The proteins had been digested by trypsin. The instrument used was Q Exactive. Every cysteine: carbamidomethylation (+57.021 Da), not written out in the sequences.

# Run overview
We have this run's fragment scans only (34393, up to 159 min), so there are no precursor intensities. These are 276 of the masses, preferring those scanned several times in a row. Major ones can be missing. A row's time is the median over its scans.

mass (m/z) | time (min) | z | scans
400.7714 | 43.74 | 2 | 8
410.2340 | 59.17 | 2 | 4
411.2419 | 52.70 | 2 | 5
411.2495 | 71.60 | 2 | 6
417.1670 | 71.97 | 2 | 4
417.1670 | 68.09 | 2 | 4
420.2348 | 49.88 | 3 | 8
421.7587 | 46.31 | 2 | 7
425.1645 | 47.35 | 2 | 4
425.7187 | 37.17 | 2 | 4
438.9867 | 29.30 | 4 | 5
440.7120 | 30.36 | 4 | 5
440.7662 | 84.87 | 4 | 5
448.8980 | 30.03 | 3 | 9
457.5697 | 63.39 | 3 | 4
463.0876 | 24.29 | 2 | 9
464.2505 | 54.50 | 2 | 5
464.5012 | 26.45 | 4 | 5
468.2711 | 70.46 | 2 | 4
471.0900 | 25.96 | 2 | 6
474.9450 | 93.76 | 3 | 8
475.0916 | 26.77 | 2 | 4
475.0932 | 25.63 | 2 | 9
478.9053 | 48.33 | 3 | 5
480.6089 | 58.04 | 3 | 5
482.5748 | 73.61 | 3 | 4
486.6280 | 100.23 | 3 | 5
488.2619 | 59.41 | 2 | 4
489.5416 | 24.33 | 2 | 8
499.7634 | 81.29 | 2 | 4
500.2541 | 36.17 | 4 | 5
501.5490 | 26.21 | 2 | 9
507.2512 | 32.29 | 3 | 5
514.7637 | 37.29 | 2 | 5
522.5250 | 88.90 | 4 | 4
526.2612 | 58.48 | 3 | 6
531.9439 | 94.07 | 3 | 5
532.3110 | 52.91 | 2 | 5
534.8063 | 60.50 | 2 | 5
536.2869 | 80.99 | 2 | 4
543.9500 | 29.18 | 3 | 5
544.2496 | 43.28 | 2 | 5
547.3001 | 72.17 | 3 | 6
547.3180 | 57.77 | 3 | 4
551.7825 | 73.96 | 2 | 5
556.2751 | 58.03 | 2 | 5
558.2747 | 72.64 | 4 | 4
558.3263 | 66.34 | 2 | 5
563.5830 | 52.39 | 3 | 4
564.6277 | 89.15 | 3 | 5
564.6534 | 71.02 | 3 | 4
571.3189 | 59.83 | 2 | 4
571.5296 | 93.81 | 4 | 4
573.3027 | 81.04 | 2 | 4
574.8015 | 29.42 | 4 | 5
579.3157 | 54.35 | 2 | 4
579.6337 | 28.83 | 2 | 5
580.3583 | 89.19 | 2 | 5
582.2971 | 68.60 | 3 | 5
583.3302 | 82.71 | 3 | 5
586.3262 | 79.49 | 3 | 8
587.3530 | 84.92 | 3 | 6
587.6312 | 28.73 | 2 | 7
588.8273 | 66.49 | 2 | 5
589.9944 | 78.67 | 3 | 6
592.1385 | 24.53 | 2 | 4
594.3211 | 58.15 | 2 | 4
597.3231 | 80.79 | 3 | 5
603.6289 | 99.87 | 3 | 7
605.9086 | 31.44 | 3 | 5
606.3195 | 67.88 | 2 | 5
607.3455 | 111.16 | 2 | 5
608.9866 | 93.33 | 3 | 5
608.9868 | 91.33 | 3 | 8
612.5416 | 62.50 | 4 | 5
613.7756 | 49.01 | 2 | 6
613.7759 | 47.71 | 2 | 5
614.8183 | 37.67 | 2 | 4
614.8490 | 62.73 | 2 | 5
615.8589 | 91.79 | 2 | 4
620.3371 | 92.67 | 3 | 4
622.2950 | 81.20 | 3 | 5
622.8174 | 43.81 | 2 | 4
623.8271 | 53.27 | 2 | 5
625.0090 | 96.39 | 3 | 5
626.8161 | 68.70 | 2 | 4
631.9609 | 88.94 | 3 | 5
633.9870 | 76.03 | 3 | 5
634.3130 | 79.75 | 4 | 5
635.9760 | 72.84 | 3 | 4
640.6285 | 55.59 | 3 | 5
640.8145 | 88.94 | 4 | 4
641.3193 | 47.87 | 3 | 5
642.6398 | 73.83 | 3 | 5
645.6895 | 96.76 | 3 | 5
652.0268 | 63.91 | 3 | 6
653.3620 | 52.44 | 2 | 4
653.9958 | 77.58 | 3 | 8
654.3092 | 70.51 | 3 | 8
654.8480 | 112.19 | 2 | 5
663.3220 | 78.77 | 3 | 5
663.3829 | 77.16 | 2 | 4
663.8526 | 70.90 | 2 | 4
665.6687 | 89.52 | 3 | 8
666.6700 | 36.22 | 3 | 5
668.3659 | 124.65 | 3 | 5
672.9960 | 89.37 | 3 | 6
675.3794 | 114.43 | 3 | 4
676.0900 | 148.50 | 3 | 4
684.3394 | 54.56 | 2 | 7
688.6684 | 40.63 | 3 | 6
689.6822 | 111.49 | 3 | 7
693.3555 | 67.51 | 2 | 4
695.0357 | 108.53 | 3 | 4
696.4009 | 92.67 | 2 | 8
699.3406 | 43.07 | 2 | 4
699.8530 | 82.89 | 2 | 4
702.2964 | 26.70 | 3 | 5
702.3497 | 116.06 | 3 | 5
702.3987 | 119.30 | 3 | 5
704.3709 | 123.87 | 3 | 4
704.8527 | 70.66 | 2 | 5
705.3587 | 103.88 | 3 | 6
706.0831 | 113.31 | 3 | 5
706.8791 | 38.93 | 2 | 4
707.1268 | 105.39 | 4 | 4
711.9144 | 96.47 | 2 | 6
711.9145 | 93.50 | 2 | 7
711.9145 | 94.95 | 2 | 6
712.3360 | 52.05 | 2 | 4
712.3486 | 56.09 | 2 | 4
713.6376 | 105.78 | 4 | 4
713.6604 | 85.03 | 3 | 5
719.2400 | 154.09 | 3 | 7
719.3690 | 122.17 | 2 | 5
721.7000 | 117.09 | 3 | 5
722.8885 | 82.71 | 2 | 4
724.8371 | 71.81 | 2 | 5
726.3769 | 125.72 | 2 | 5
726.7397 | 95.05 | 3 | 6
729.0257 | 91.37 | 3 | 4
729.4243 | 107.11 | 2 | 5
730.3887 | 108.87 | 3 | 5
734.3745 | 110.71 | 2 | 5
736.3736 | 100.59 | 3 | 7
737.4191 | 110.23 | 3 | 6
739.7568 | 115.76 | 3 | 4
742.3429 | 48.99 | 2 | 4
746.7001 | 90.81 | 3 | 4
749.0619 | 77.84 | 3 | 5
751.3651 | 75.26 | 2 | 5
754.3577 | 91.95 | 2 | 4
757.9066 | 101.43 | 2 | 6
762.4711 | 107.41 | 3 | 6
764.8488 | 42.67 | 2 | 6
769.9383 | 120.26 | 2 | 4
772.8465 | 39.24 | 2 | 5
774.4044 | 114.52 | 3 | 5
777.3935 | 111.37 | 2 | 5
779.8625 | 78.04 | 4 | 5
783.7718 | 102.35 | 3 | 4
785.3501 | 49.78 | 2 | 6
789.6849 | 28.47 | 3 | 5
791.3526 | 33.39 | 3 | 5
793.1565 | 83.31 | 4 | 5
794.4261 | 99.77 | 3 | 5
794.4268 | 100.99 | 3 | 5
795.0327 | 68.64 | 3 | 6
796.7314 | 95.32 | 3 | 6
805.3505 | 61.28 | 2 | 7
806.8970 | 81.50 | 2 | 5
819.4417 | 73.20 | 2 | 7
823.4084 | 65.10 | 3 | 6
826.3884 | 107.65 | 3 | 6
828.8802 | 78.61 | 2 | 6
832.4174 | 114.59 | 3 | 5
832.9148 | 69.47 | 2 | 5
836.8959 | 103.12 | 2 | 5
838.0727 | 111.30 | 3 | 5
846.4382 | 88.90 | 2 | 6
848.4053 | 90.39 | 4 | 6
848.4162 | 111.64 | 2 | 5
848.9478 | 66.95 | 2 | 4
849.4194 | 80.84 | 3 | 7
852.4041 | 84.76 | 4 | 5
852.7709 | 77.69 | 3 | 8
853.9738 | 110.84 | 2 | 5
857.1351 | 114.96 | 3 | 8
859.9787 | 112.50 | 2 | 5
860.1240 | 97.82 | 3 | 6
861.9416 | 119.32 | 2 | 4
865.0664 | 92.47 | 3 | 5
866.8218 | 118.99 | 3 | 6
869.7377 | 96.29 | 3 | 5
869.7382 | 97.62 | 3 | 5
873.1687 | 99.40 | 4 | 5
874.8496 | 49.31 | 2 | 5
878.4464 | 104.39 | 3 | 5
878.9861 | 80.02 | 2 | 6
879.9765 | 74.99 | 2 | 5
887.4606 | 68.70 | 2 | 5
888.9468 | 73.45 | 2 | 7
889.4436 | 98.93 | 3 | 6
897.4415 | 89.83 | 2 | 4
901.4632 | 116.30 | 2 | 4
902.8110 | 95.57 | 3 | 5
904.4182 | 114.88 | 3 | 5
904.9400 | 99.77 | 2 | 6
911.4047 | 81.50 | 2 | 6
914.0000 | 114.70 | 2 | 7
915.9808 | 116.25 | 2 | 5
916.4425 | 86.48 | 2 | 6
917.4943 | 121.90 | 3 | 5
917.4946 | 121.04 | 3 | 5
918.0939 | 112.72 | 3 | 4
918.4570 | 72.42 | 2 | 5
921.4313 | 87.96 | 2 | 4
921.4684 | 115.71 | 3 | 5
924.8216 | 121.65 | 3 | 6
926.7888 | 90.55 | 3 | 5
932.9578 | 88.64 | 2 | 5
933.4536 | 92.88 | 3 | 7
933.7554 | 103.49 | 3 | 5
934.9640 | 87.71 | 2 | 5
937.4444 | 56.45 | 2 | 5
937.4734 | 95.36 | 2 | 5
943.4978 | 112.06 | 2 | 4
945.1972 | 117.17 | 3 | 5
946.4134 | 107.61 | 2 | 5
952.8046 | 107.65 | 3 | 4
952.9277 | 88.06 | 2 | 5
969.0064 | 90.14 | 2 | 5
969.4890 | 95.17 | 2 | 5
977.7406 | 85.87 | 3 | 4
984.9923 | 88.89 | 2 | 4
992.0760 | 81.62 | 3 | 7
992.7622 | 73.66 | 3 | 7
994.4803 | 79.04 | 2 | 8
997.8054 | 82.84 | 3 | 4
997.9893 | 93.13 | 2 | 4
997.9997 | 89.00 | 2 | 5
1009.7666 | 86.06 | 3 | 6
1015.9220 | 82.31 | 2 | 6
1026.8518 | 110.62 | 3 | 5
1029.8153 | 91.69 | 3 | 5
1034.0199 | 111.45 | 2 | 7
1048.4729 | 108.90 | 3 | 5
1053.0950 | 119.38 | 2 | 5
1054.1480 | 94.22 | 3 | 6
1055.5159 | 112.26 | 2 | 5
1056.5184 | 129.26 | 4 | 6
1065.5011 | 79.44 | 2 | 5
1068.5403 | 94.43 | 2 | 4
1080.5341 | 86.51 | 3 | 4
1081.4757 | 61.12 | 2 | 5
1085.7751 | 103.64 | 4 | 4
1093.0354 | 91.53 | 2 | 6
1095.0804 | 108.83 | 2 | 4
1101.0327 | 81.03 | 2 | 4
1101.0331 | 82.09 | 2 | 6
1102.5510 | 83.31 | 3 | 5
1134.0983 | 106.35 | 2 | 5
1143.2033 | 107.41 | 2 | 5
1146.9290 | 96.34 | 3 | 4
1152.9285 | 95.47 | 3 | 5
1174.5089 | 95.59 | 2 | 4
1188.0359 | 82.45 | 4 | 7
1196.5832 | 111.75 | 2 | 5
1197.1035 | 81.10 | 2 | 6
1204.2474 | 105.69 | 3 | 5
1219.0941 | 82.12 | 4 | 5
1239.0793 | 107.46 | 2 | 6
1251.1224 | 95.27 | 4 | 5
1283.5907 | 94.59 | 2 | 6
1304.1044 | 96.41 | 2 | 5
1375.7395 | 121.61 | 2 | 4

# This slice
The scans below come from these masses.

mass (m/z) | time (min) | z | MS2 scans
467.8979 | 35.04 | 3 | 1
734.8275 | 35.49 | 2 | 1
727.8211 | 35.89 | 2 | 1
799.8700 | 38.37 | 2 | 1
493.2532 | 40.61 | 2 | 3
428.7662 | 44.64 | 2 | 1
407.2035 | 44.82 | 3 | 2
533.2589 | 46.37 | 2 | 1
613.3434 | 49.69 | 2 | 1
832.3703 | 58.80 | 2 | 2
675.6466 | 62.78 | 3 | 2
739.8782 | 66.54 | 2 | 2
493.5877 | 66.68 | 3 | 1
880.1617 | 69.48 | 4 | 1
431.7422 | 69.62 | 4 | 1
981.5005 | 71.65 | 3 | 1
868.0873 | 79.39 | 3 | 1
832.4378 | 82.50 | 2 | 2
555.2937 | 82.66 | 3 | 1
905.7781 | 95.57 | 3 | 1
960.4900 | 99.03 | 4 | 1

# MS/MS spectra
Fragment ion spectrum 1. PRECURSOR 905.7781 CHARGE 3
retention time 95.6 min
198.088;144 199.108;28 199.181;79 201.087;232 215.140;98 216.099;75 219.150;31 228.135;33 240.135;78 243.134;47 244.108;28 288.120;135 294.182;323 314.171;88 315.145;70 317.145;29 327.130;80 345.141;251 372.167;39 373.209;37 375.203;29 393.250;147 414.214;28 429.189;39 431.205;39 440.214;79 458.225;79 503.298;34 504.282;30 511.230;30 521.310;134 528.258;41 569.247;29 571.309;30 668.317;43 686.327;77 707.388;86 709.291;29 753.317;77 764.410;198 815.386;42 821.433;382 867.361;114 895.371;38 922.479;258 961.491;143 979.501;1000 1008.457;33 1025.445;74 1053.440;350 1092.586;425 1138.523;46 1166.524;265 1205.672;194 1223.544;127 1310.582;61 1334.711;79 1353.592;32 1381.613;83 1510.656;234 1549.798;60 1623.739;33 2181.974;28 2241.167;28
Assigned peaks: 198.088 [int. GSA-H2O], 199.108 [int. PT], 201.087 [int. AE], 215.140 [int. EI-CO], 216.099 [int. GSA], 228.135 [a3], 243.134 [int. EI], 244.108 [int. GW], 288.120 [int. SAE], 294.182 [y2], 314.171 [int. AEI], 315.145 [int. WQ], 345.141 [int. GSAE], 372.167 [int. GWQ], 375.203 [int. QVF], 393.250 [y3], 414.214 [int. NWL], 429.189 [int. GGWQ], 503.298 [y4-H2O], 504.282 [y4-NH3], 521.310 [y4], 707.388 [y5], 753.317 [b8], 764.410 [y6], 821.433 [y7], 867.361 [b9], 922.479 [y8], 961.491 [y9-H2O], 979.501 [y9], 1025.445 [a10], 1053.440 [b10], 1092.586 [y10], 1138.523 [a11], 1166.524 [b11], 1205.672 [y11], 1223.544 [b12], 1310.582 [b13], 1334.711 [y12], 1381.613 [b14], 1510.656 [b15], 1549.798 [y15], 1623.739 [b16]
Call: SAPTHGSDNWLGSAEIIGTGGWQVFK, probability 0.99

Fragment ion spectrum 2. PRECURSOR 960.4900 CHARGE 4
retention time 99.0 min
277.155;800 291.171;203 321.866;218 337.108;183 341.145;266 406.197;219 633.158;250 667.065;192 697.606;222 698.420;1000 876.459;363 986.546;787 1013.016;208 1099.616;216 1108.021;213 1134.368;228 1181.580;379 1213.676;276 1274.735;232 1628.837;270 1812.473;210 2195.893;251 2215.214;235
Assigned peaks: 277.155 [b2], 341.145 [int. PEN], 406.197 [b3], 698.420 [y6], 986.546 [y8], 1213.676 [y10]
Call: LYELDGLRDGPIDLGPCTPENWLNICKPIIEAR selected as M+1, probability 0.60; alternatively another sequence or form, probability 0.40

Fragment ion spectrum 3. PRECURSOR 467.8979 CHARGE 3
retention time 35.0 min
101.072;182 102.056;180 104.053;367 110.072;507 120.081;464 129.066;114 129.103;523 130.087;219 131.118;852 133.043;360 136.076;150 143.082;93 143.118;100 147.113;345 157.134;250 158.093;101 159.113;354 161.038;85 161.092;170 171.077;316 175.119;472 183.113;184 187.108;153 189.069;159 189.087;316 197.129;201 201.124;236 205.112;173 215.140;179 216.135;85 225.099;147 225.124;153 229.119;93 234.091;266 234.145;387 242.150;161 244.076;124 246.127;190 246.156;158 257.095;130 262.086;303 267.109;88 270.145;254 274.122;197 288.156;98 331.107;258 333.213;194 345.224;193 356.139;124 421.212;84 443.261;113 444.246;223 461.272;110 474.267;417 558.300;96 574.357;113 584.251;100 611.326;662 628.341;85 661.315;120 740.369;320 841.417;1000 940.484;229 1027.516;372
Assigned peaks: 102.056 [E immonium], 110.072 [H immonium], 133.043 [C(cam) immonium], 158.093 [y1-NH3], 175.119 [y1], 246.127 [a2], 246.156 [y2], 270.145 [int. TSV-H2O], 274.122 [b2], 288.156 [int. TSV], 345.224 [y3], 421.212 [y7++], 474.267 [y4], 611.326 [y5], 740.369 [y6], 841.417 [y7], 940.484 [y8], 1027.516 [y9]
Call: ICTSVTEHEVAR, probability 0.99

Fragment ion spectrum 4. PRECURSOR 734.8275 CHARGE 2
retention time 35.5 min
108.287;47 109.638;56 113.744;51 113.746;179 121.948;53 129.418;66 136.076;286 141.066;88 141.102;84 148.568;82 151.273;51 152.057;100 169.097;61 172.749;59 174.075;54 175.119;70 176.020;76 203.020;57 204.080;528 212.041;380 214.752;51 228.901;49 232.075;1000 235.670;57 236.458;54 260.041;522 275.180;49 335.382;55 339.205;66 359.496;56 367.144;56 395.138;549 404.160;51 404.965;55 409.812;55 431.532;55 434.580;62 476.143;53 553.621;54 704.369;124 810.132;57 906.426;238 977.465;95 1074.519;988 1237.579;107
Assigned peaks: none made
Call: no reliable match

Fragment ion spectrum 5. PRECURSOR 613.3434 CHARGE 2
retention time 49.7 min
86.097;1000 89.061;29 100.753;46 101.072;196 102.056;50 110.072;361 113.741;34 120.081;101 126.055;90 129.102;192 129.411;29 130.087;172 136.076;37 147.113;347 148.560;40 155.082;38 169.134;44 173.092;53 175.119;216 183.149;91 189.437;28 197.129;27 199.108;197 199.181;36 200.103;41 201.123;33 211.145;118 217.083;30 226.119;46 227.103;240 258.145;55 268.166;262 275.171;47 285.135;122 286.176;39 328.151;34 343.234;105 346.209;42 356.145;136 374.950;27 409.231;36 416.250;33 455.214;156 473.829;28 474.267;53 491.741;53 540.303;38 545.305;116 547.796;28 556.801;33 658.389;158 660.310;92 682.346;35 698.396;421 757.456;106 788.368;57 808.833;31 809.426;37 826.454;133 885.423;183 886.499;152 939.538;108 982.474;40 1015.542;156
Assigned peaks: 86.097 [L/I immonium], 101.072 [Q immonium], 102.056 [E immonium], 129.102 [y1-H2O], 130.087 [y1-NH3], 147.113 [y1], 183.149 [a2], 211.145 [b2], 258.145 [y2-NH3], 275.171 [y2], 346.209 [y3], 356.145 [int. PEE], 455.214 [int. PEEV], 474.267 [y4], 545.305 [y5], 547.796 [y10-H2O++], 556.801 [y10++], 658.389 [y6], 757.456 [y7], 886.499 [y8], 1015.542 [y9]
Call: IPEEVLAQAQK, probability 0.99

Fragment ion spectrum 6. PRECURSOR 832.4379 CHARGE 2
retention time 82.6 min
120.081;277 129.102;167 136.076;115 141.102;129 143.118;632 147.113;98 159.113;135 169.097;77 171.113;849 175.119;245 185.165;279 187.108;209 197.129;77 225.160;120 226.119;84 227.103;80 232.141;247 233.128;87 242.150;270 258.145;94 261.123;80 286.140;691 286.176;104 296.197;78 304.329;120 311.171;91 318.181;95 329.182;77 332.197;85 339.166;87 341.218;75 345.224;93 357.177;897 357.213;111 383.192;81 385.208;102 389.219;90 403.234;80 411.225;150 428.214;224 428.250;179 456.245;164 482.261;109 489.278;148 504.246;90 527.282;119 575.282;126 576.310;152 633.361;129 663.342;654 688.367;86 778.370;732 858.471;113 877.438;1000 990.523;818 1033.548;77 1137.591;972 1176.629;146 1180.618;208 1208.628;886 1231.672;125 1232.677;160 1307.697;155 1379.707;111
Assigned peaks: 120.081 [F immonium], 143.118 [a2], 171.113 [b2], 175.119 [y1], 232.141 [y2], 242.150 [b3], 258.145 [int. GSI], 286.140 [int. VAD], 318.181 [int. VAF], 329.182 [a4], 332.197 [int. AFI], 339.166 [b4-H2O], 345.224 [y3], 357.177 [b4], 385.208 [int. VADV], 428.250 [a5], 456.245 [b5], 489.278 [y5], 527.282 [b6], 576.310 [y6], 663.342 [y7], 778.370 [y8], 877.438 [y9], 990.523 [y10], 1137.591 [y11], 1208.628 [y12], 1307.697 [y13]
Call: AVADVAFIVDSSGSIGR, probability 0.50; alternatively AVADVAFLVDSSGSIGR, probability 0.50
Mass alone cannot separate the I and L versions.

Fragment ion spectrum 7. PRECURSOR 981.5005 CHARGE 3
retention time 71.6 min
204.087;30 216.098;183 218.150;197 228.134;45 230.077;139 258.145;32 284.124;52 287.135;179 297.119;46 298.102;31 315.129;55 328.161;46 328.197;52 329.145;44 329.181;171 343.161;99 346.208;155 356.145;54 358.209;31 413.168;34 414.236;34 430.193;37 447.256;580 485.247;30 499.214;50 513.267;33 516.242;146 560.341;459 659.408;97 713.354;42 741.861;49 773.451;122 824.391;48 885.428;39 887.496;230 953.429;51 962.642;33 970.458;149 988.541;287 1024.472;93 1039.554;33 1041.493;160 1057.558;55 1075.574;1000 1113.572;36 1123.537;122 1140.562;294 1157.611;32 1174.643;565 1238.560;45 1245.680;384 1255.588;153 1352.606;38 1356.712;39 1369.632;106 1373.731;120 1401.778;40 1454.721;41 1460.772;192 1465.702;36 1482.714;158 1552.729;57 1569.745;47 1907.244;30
Assigned peaks: 216.098 [int. SQ], 218.150 [y2], 228.134 [int. NL], 230.077 [int. DN], 258.145 [int. AVS], 287.135 [a3], 297.119 [b3-H2O], 298.102 [b3-NH3], 315.129 [b3], 328.161 [int. NNV], 328.197 [y3-H2O], 329.145 [int. QEA], 329.181 [y3-NH3], 343.161 [int. DNL], 346.208 [y3], 414.236 [int. LTQA], 430.193 [int. DNLS], 447.256 [y4], 485.247 [int. RQEA], 560.341 [y5], 659.408 [y6], 713.354 [b6], 741.861 [b13++], 773.451 [y7], 824.391 [b7-NH3], 887.496 [y8], 953.429 [b8-NH3], 970.458 [b8], 988.541 [y9], 1024.472 [b9-NH3], 1041.493 [b9], 1057.558 [y10-H2O], 1075.574 [y10], 1123.537 [b10-NH3], 1140.562 [b10], 1157.611 [y11-NH3], 1174.643 [y11], 1238.560 [b11-NH3], 1245.680 [y12], 1255.588 [b11], 1352.606 [b12-NH3], 1356.712 [y13-NH3], 1369.632 [b12], 1373.731 [y13], 1454.721 [a13], 1460.772 [y14], 1465.702 [b13-NH3], 1482.714 [b13], 1552.729 [b14-NH3], 1569.745 [b14]
Call: QADLERQEAVDNLSQAVSTNNVLTQAK, probability 0.99

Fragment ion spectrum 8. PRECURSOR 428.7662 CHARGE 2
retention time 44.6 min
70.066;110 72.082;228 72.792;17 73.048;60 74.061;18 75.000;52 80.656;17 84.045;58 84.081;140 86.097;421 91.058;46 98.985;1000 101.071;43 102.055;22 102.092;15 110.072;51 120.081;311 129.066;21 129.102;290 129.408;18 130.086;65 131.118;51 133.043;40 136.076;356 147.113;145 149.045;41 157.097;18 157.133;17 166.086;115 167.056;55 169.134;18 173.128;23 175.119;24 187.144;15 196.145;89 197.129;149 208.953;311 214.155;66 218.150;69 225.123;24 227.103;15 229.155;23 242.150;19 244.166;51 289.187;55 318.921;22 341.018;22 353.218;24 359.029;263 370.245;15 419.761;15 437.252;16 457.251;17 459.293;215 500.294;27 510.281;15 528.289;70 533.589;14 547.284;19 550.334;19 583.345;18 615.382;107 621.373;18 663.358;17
Assigned peaks: 72.082 [V immonium], 84.045 [Q-NH3 immonium], 84.081 [K-NH3 immonium], 86.097 [L/I immonium], 101.071 [a1], 129.102 [y1-H2O], 130.086 [y1-NH3], 147.113 [y1], 214.155 [a2], 218.150 [y2], 225.123 [b2-NH3], 242.150 [b2], 289.187 [y3], 419.761 [precursor-H2O++], 437.252 [b5-H2O], 459.293 [y5], 550.334 [b6-H2O], 615.382 [y7], 621.373 [b7-H2O]
Call: QLGVGLAAK, probability 0.99

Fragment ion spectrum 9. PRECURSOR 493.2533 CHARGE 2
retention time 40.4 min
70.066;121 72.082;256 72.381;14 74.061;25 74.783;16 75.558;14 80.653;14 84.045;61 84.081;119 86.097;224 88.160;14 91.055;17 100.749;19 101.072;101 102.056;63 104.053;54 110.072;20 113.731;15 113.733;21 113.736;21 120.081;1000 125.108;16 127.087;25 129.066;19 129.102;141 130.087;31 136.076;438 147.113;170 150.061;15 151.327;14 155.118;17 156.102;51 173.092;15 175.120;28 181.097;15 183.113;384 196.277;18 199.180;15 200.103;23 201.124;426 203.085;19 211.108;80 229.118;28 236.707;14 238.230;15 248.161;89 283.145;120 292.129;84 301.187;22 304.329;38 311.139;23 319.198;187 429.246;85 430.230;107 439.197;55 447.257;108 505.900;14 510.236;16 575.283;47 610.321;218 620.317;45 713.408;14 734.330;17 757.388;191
Assigned peaks: 72.082 [V immonium], 74.061 [T immonium], 84.045 [E-H2O immonium], 84.081 [K-NH3 immonium], 101.072 [Q immonium], 102.056 [a1], 120.081 [F immonium], 129.102 [y1-H2O], 130.087 [y1-NH3], 136.076 [Y immonium], 147.113 [y1], 173.092 [int. AT], 200.103 [int. QA], 201.124 [a2], 211.108 [b2-H2O], 229.118 [b2], 248.161 [y2], 283.145 [int. FY-CO], 292.129 [int. YQ], 301.187 [y3-H2O], 311.139 [int. FY], 319.198 [y3], 429.246 [y4-H2O], 430.230 [y4-NH3], 439.197 [int. FYQ], 447.257 [y4], 510.236 [int. FYQA], 610.321 [y5], 757.388 [y6]
Call: EVFYQATK, probability 0.99

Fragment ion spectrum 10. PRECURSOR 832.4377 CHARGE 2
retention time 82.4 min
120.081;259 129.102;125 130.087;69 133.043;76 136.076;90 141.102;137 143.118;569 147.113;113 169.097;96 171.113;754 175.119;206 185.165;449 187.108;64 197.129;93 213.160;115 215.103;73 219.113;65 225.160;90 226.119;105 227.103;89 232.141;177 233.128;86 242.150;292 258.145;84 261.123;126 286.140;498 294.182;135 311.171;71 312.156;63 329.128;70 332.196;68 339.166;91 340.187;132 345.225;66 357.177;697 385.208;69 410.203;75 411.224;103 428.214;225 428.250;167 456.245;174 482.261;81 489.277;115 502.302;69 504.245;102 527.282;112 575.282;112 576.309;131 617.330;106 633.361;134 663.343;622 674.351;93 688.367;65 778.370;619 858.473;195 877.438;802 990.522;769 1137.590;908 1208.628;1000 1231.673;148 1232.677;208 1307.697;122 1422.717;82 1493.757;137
Assigned peaks: 120.081 [F immonium], 143.118 [a2], 171.113 [b2], 175.119 [y1], 185.165 [int. IV-CO], 187.108 [int. DV-CO], 213.160 [int. IV], 215.103 [int. DV], 219.113 [int. AF], 232.141 [y2], 242.150 [b3], 258.145 [int. GSI], 286.140 [int. VAD], 332.196 [int. AFI], 339.166 [b4-H2O], 345.225 [y3], 357.177 [b4], 385.208 [int. VADV], 428.250 [a5], 456.245 [b5], 489.277 [y5], 527.282 [b6], 576.309 [y6], 663.343 [y7], 674.351 [b7], 778.370 [y8], 877.438 [y9], 990.522 [y10], 1137.590 [y11], 1208.628 [y12], 1307.697 [y13], 1422.717 [y14], 1493.757 [y15]
Call: AVADVAFIVDSSGSIGR, probability 0.50; alternatively AVADVAFLVDSSGSIGR, probability 0.50
Mass alone cannot separate the I and L versions.

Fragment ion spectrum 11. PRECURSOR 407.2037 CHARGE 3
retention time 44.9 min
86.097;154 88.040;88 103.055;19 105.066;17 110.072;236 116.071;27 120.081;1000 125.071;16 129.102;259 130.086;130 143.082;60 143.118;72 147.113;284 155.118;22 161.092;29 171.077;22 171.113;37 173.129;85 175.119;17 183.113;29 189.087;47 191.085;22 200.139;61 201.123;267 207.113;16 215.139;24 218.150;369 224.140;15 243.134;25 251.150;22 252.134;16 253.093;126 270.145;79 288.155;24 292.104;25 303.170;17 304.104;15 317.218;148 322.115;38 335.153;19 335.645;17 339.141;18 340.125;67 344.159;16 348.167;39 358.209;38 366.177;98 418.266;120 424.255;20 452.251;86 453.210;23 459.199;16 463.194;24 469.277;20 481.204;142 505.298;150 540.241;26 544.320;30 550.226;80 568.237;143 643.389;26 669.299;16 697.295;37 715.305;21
Assigned peaks: 86.097 [L/I immonium], 88.040 [a1], 110.072 [H immonium], 120.081 [F immonium], 129.102 [y1-H2O], 130.086 [y1-NH3], 143.118 [int. VA-CO], 147.113 [y1], 161.092 [int. ST-CO], 171.077 [int. ST-H2O], 171.113 [int. VA], 189.087 [int. ST], 200.139 [y2-H2O], 201.123 [a2], 218.150 [y2], 251.150 [int. IH], 253.093 [int. HD], 270.145 [int. STV-H2O], 288.155 [int. STV], 317.218 [y3], 322.115 [int. HDS-H2O], 340.125 [int. HDS], 348.167 [b3-H2O], 366.177 [b3], 418.266 [y4], 453.210 [a4], 463.194 [b4-H2O], 481.204 [b4], 505.298 [y5], 540.241 [a5], 550.226 [b5-H2O], 568.237 [b5], 697.295 [b6-H2O], 715.305 [b6]
Call: DIHDSFSTVAK, probability 0.98

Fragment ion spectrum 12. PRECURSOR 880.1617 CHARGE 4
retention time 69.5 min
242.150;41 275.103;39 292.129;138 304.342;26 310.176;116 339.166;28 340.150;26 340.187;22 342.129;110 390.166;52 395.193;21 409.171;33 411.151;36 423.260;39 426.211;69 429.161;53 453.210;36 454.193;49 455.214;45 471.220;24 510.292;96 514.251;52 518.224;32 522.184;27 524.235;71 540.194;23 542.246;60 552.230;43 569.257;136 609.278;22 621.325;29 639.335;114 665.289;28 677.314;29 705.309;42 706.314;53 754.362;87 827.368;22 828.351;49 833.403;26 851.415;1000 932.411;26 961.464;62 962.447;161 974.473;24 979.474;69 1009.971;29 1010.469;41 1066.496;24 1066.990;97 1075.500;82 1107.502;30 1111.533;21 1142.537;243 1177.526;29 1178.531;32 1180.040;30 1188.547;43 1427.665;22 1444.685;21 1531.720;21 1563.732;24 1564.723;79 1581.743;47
Assigned peaks: none made
Call: unidentified

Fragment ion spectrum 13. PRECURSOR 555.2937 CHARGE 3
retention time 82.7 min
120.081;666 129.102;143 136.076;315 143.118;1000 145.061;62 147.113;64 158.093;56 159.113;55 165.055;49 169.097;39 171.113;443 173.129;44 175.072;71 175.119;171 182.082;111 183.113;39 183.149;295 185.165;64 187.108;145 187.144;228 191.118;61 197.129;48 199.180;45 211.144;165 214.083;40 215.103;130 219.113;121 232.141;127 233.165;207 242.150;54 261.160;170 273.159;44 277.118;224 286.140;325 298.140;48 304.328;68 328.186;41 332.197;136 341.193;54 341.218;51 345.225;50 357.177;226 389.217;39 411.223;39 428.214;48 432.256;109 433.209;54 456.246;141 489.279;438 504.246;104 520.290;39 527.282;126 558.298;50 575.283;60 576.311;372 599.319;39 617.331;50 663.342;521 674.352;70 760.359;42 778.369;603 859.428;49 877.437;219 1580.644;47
Assigned peaks: 120.081 [F immonium], 143.118 [a2], 145.061 [int. SG], 158.093 [y1-NH3], 171.113 [b2], 175.072 [int. SS], 175.119 [y1], 187.108 [int. DV-CO], 191.118 [int. AF-CO], 215.103 [int. DV], 219.113 [int. AF], 232.141 [y2], 233.165 [int. FI-CO], 242.150 [b3], 261.160 [int. FI], 286.140 [int. VAD], 328.186 [int. IVD], 332.197 [int. AFI], 345.225 [y3], 357.177 [b4], 432.256 [y4], 433.209 [int. DVAF], 456.246 [b5], 489.279 [y5], 527.282 [b6], 558.298 [y6-H2O], 576.311 [y6], 663.342 [y7], 674.352 [b7], 760.359 [y8-H2O], 778.369 [y8], 859.428 [y9-H2O], 877.437 [y9]
Call: AVADVAFIVDSSGSIGR, probability 0.50; alternatively AVADVAFLVDSSGSIGR, probability 0.50
Mass alone cannot separate the I and L versions.

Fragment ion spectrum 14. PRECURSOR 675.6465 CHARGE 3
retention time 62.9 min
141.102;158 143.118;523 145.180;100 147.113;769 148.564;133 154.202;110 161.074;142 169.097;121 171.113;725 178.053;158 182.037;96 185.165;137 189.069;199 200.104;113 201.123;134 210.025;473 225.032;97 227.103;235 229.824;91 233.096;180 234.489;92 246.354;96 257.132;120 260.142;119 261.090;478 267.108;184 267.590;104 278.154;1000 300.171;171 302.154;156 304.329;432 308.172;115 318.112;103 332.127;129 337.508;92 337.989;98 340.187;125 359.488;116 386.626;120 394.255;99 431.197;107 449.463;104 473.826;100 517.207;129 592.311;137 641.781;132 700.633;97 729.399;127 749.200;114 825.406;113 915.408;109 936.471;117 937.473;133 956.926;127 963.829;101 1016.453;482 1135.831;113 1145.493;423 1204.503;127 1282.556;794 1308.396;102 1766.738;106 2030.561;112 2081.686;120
Assigned peaks: 143.118 [a2], 147.113 [y1], 161.074 [int. GM-CO], 171.113 [b2], 189.069 [int. GM], 200.104 [int. AAG], 201.123 [int. SI], 233.096 [int. ME-CO], 260.142 [y2-H2O], 261.090 [int. ME], 267.108 [int. HE], 278.154 [y2], 302.154 [b3], 308.172 [int. GIH], 318.112 [int. GME], 332.127 [int. MEA], 431.197 [b4], 592.311 [y5], 641.781 [y10++], 915.408 [y7], 1016.453 [y8], 1145.493 [y9], 1282.556 [y10]
Call: LGMEAAGIHETCYNSIMK, probability 0.99

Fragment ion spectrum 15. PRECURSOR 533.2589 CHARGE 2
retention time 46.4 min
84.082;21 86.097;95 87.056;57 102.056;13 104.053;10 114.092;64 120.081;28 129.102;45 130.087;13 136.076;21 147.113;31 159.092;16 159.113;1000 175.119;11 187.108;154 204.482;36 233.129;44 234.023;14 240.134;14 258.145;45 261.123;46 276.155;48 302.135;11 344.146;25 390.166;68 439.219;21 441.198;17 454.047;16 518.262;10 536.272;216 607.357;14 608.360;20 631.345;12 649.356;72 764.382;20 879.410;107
Assigned peaks: 84.082 [K-NH3 immonium], 86.097 [L/I immonium], 102.056 [E immonium], 129.102 [y1-H2O], 130.087 [y1-NH3], 136.076 [Y immonium], 147.113 [y1], 159.113 [a2], 187.108 [b2], 233.129 [int. PY-CO], 258.145 [y2-H2O], 261.123 [int. PY], 276.155 [y2], 302.135 [b3], 344.146 [int. DDL], 390.166 [int. PYE], 439.219 [y3], 441.198 [int. DDLP], 518.262 [y4-H2O], 536.272 [y4], 631.345 [y5-H2O], 649.356 [y5], 764.382 [y6], 879.410 [y7]
Call: SVDDLPYEK, probability 0.99

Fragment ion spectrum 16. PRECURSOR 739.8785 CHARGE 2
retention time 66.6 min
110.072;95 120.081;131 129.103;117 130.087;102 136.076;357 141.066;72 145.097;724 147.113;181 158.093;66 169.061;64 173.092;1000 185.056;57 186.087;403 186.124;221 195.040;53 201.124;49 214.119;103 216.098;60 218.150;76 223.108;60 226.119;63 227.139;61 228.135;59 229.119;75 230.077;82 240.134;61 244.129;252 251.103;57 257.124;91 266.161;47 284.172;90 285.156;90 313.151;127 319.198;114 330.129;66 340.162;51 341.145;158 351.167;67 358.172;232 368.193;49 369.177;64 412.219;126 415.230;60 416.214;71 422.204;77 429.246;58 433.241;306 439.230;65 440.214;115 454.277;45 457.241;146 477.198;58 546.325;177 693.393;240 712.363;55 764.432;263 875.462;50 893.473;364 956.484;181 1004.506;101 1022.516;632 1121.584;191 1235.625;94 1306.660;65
Assigned peaks: 120.081 [F immonium], 129.103 [y1-H2O], 130.087 [y1-NH3], 145.097 [a2], 147.113 [y1], 158.093 [int. AN-CO], 173.092 [b2], 186.087 [int. AN], 186.124 [int. NV-CO], 201.124 [y2-NH3], 214.119 [int. NV], 216.098 [int. NT], 218.150 [y2], 226.119 [b3-H2O], 228.135 [int. IN], 229.119 [int. VE], 244.129 [b3], 257.124 [int. AAN], 285.156 [int. ANV], 319.198 [y3], 330.129 [int. EEA], 340.162 [b4-H2O], 341.145 [b4-NH3], 358.172 [b4], 415.230 [y4-H2O], 416.214 [y4-NH3], 429.246 [a5], 433.241 [y4], 439.230 [b5-H2O], 440.214 [b5-NH3], 457.241 [b5], 477.198 [int. EEAF], 546.325 [y5], 693.393 [y6], 764.432 [y7], 875.462 [y8-H2O], 893.473 [y8], 1004.506 [y9-H2O], 1022.516 [y9], 1121.584 [y10], 1235.625 [y11], 1306.660 [y12]
Call: TAANVEEAFINTAK, probability 0.99

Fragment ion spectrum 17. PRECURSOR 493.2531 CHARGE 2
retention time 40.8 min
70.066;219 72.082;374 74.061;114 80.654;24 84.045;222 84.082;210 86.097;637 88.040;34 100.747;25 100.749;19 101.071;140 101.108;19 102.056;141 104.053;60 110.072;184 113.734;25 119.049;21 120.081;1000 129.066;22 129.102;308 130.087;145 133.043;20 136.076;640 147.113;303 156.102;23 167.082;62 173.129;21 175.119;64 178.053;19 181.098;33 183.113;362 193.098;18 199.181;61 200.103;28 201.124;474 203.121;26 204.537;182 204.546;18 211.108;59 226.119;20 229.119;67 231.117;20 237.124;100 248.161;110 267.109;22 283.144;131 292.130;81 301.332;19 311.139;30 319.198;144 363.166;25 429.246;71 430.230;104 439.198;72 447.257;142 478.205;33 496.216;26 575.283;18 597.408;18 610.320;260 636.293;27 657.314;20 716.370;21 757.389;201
The same precursor as scan 9 and at about the same time. The peaks in common include that scan's b2, y1, y2, y3, y4, y5 and y6.
Assigned peaks: 72.082 [V immonium], 74.061 [T immonium], 84.045 [E-H2O immonium], 84.082 [K-NH3 immonium], 101.071 [Q immonium], 101.108 [K immonium], 102.056 [a1], 120.081 [F immonium], 129.102 [y1-H2O], 130.087 [y1-NH3], 136.076 [Y immonium], 147.113 [y1], 200.103 [int. QA], 201.124 [a2], 211.108 [b2-H2O], 229.119 [b2], 248.161 [y2], 283.144 [int. FY-CO], 292.130 [int. YQ], 311.139 [int. FY], 319.198 [y3], 363.166 [int. YQA], 429.246 [y4-H2O], 430.230 [y4-NH3], 439.198 [int. FYQ], 447.257 [y4], 610.320 [y5], 757.389 [y6]
Call: EVFYQATK, probability 0.99

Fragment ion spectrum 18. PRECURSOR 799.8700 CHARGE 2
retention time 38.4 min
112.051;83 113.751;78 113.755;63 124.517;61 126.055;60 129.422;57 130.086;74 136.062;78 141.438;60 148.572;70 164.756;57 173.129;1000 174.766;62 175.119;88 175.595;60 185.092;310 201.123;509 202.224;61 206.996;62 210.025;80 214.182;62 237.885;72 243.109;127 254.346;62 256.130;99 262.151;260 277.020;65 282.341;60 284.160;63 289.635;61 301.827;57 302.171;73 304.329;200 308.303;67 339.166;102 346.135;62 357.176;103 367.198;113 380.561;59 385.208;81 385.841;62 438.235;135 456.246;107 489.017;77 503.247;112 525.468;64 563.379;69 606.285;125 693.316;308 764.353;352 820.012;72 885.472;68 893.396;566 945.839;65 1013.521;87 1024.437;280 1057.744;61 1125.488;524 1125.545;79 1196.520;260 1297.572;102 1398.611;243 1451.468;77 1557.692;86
Assigned peaks: 173.129 [a2], 175.119 [y1], 201.123 [b2], 262.151 [y2], 284.160 [b3-H2O], 302.171 [b3], 385.208 [b4-H2O], 456.246 [b5-H2O], 606.285 [y6], 693.316 [y7], 764.353 [y8], 893.396 [y9], 1024.437 [y10], 1125.488 [y11], 1196.520 [y12], 1297.572 [y13], 1398.611 [y14]
Call: TVTTATMEASSAGESR, probability 0.99

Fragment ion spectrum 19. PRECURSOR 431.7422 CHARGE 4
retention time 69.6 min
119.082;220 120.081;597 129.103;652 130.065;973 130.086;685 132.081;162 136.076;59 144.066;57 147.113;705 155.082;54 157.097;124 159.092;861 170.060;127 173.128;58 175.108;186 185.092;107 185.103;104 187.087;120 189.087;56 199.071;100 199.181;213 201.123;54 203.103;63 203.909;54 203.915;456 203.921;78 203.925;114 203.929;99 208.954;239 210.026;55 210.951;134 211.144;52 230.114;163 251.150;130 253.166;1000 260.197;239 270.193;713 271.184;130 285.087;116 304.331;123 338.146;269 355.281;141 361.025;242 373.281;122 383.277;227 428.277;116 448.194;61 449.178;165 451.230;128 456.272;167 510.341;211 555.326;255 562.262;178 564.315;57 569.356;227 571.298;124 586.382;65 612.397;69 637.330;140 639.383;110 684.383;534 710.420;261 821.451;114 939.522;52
Assigned peaks: 129.103 [y1-H2O], 130.086 [y1-NH3], 147.113 [y1], 159.092 [W immonium], 175.108 [int. TT-CO], 185.092 [int. TT-H2O], 203.103 [int. TT], 230.114 [int. TQ], 251.150 [int. HL], 253.166 [b2-NH3], 260.197 [y2], 270.193 [b2], 338.146 [int. AEH], 355.281 [a3], 373.281 [y3], 383.277 [b3], 451.230 [b11+++], 456.272 [int. RIW], 510.341 [y4], 569.356 [b4], 571.298 [int. RIWD], 639.383 [y5], 684.383 [b5], 710.420 [y6], 821.451 [y7-NH3], 939.522 [y8]
Call: IRIWDTTQAEHLLK, probability 0.99

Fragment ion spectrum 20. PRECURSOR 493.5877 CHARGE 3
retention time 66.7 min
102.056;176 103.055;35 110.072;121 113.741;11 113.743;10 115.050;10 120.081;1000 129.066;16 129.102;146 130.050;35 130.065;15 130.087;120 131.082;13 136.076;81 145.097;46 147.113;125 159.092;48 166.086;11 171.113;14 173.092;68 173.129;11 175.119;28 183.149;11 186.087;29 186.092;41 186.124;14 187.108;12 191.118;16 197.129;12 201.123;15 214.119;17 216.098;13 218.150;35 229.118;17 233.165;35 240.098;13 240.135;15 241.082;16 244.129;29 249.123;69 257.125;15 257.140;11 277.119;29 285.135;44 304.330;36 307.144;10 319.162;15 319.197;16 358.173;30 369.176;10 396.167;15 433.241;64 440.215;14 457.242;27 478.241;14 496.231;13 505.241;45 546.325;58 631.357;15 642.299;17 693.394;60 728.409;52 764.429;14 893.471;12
The same neutral mass as scan 16, at another charge and at about the same time. The peaks in common include that scan's y1, y2, y3, y4, y5, y6, y7 and y8.
Assigned peaks: 102.056 [E immonium], 120.081 [F immonium], 129.102 [y1-H2O], 130.087 [y1-NH3], 145.097 [a2], 147.113 [y1], 173.092 [b2], 186.087 [int. AN], 186.124 [int. NV-CO], 201.123 [y2-NH3], 214.119 [int. NV], 216.098 [int. NT], 218.150 [y2], 229.118 [int. VE], 244.129 [b3], 257.125 [int. AAN], 319.197 [y3], 358.173 [b4], 433.241 [y4], 440.215 [b5-NH3], 457.242 [b5], 546.325 [y5], 693.394 [y6], 764.429 [y7], 893.471 [y8]
Call: TAANVEEAFINTAK, probability 0.99

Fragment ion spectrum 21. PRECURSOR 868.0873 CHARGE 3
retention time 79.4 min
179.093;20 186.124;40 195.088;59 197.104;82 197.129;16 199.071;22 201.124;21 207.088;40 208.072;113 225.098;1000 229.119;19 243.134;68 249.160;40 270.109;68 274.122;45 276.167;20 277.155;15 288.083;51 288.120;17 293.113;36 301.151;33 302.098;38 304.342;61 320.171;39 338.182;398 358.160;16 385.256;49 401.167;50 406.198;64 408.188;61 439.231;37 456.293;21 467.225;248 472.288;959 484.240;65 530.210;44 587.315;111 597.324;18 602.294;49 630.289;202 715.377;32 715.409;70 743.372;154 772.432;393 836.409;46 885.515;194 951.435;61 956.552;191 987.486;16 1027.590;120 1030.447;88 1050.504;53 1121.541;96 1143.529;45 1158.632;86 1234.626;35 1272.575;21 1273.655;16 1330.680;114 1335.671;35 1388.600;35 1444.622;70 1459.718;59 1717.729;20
Assigned peaks: 186.124 [int. GK], 197.104 [a2], 197.129 [int. PV], 201.124 [int. VT], 207.088 [b2-H2O], 225.098 [b2], 229.119 [int. DL], 243.134 [int. LE], 249.160 [int. YI-CO], 274.122 [int. MAA], 276.167 [y2], 277.155 [int. YI], 288.083 [int. GDD], 293.113 [int. EY], 301.151 [int. GKD], 302.098 [int. EGD], 320.171 [b3-H2O], 338.182 [b3], 358.160 [int. DLE], 401.167 [int. IGDD], 406.198 [int. LEY], 439.231 [a4], 467.225 [b4], 472.288 [y4], 587.315 [y5], 602.294 [a5], 630.289 [b5], 715.377 [a6], 715.409 [y6], 743.372 [b6], 772.432 [y7], 885.515 [y8], 956.552 [y9], 1027.590 [y10], 1030.447 [b9], 1143.529 [b10], 1158.632 [y11], 1272.575 [b11], 1273.655 [y12], 1330.680 [y13], 1444.622 [b13], 1459.718 [y14], 1717.729 [b16]
Call: SHLEYIGDDLEGDMAAIGKDPVTR, probability 0.99

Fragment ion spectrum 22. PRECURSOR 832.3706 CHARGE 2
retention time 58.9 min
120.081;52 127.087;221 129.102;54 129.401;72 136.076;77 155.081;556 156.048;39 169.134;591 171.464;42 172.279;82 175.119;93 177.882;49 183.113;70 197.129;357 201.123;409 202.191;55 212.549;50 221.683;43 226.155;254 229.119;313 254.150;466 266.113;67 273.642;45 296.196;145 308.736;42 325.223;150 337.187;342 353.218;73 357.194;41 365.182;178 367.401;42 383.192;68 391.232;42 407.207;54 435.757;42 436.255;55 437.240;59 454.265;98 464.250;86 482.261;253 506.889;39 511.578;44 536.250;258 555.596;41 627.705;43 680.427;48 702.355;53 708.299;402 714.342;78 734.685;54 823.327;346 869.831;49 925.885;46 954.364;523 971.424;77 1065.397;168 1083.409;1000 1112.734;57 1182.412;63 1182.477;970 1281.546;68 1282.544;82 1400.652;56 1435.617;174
Assigned peaks: 127.087 [int. GP-CO], 155.081 [int. GP], 169.134 [int. PV-CO], 175.119 [y1], 197.129 [int. PV], 201.123 [a2], 229.119 [b2], 254.150 [int. GPV], 296.196 [int. PVV], 353.218 [int. GPVV], 365.182 [b4-H2O], 383.192 [b4], 407.207 [y3], 454.265 [a5], 464.250 [b5-H2O], 482.261 [b5], 536.250 [y4], 708.299 [y6], 823.327 [y7], 954.364 [y8], 1065.397 [y9-H2O], 1083.409 [y9], 1182.477 [y10], 1281.546 [y11], 1282.544 [y11 iso1], 1435.617 [y13]
Call: VEGPVVEMDGDEMTR, probability 0.99

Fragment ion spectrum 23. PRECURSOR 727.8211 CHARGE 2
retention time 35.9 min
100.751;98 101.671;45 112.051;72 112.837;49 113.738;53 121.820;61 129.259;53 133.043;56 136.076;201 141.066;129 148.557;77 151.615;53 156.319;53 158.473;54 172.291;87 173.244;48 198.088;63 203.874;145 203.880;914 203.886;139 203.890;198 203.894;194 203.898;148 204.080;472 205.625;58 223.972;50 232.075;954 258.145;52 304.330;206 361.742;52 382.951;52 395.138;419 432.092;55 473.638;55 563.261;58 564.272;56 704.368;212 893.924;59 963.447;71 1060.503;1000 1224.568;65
Assigned peaks: 133.043 [a1], 136.076 [Y immonium], 204.080 [a2], 232.075 [b2], 258.145 [int. ASV], 395.138 [b3], 704.368 [y7], 963.447 [y10], 1060.503 [y11]
Call: CAYPGSDSASVANR, probability 0.80; alternatively another sequence or form, probability 0.20

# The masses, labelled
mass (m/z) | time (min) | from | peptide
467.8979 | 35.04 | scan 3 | ICTSVTEHEVAR
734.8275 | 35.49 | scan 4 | unlabelled
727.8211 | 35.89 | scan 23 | CAYPGSDSASVANR (uncertain)
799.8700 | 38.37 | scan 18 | TVTTATMEASSAGESR
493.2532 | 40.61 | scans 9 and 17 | EVFYQATK
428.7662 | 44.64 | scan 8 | QLGVGLAAK
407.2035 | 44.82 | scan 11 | DIHDSFSTVAK
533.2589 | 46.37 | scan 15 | SVDDLPYEK
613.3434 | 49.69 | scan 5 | IPEEVLAQAQK
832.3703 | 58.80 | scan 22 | VEGPVVEMDGDEMTR
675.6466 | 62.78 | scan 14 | LGMEAAGIHETCYNSIMK
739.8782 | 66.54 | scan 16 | TAANVEEAFINTAK
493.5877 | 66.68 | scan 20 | TAANVEEAFINTAK
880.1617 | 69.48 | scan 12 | unlabelled
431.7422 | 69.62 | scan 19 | IRIWDTTQAEHLLK
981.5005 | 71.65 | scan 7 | QADLERQEAVDNLSQAVSTNNVLTQAK
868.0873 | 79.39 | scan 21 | SHLEYIGDDLEGDMAAIGKDPVTR
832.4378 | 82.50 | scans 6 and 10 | AVADVAFIVDSSGSIGR (I or L uncertain)
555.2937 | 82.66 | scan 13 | AVADVAFIVDSSGSIGR (I or L uncertain)
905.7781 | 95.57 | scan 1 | SAPTHGSDNWLGSAEIIGTGGWQVFK
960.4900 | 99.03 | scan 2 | LYELDGLRDGPIDLGPCTPENWLNICKPIIEAR selected as M+1 (uncertain)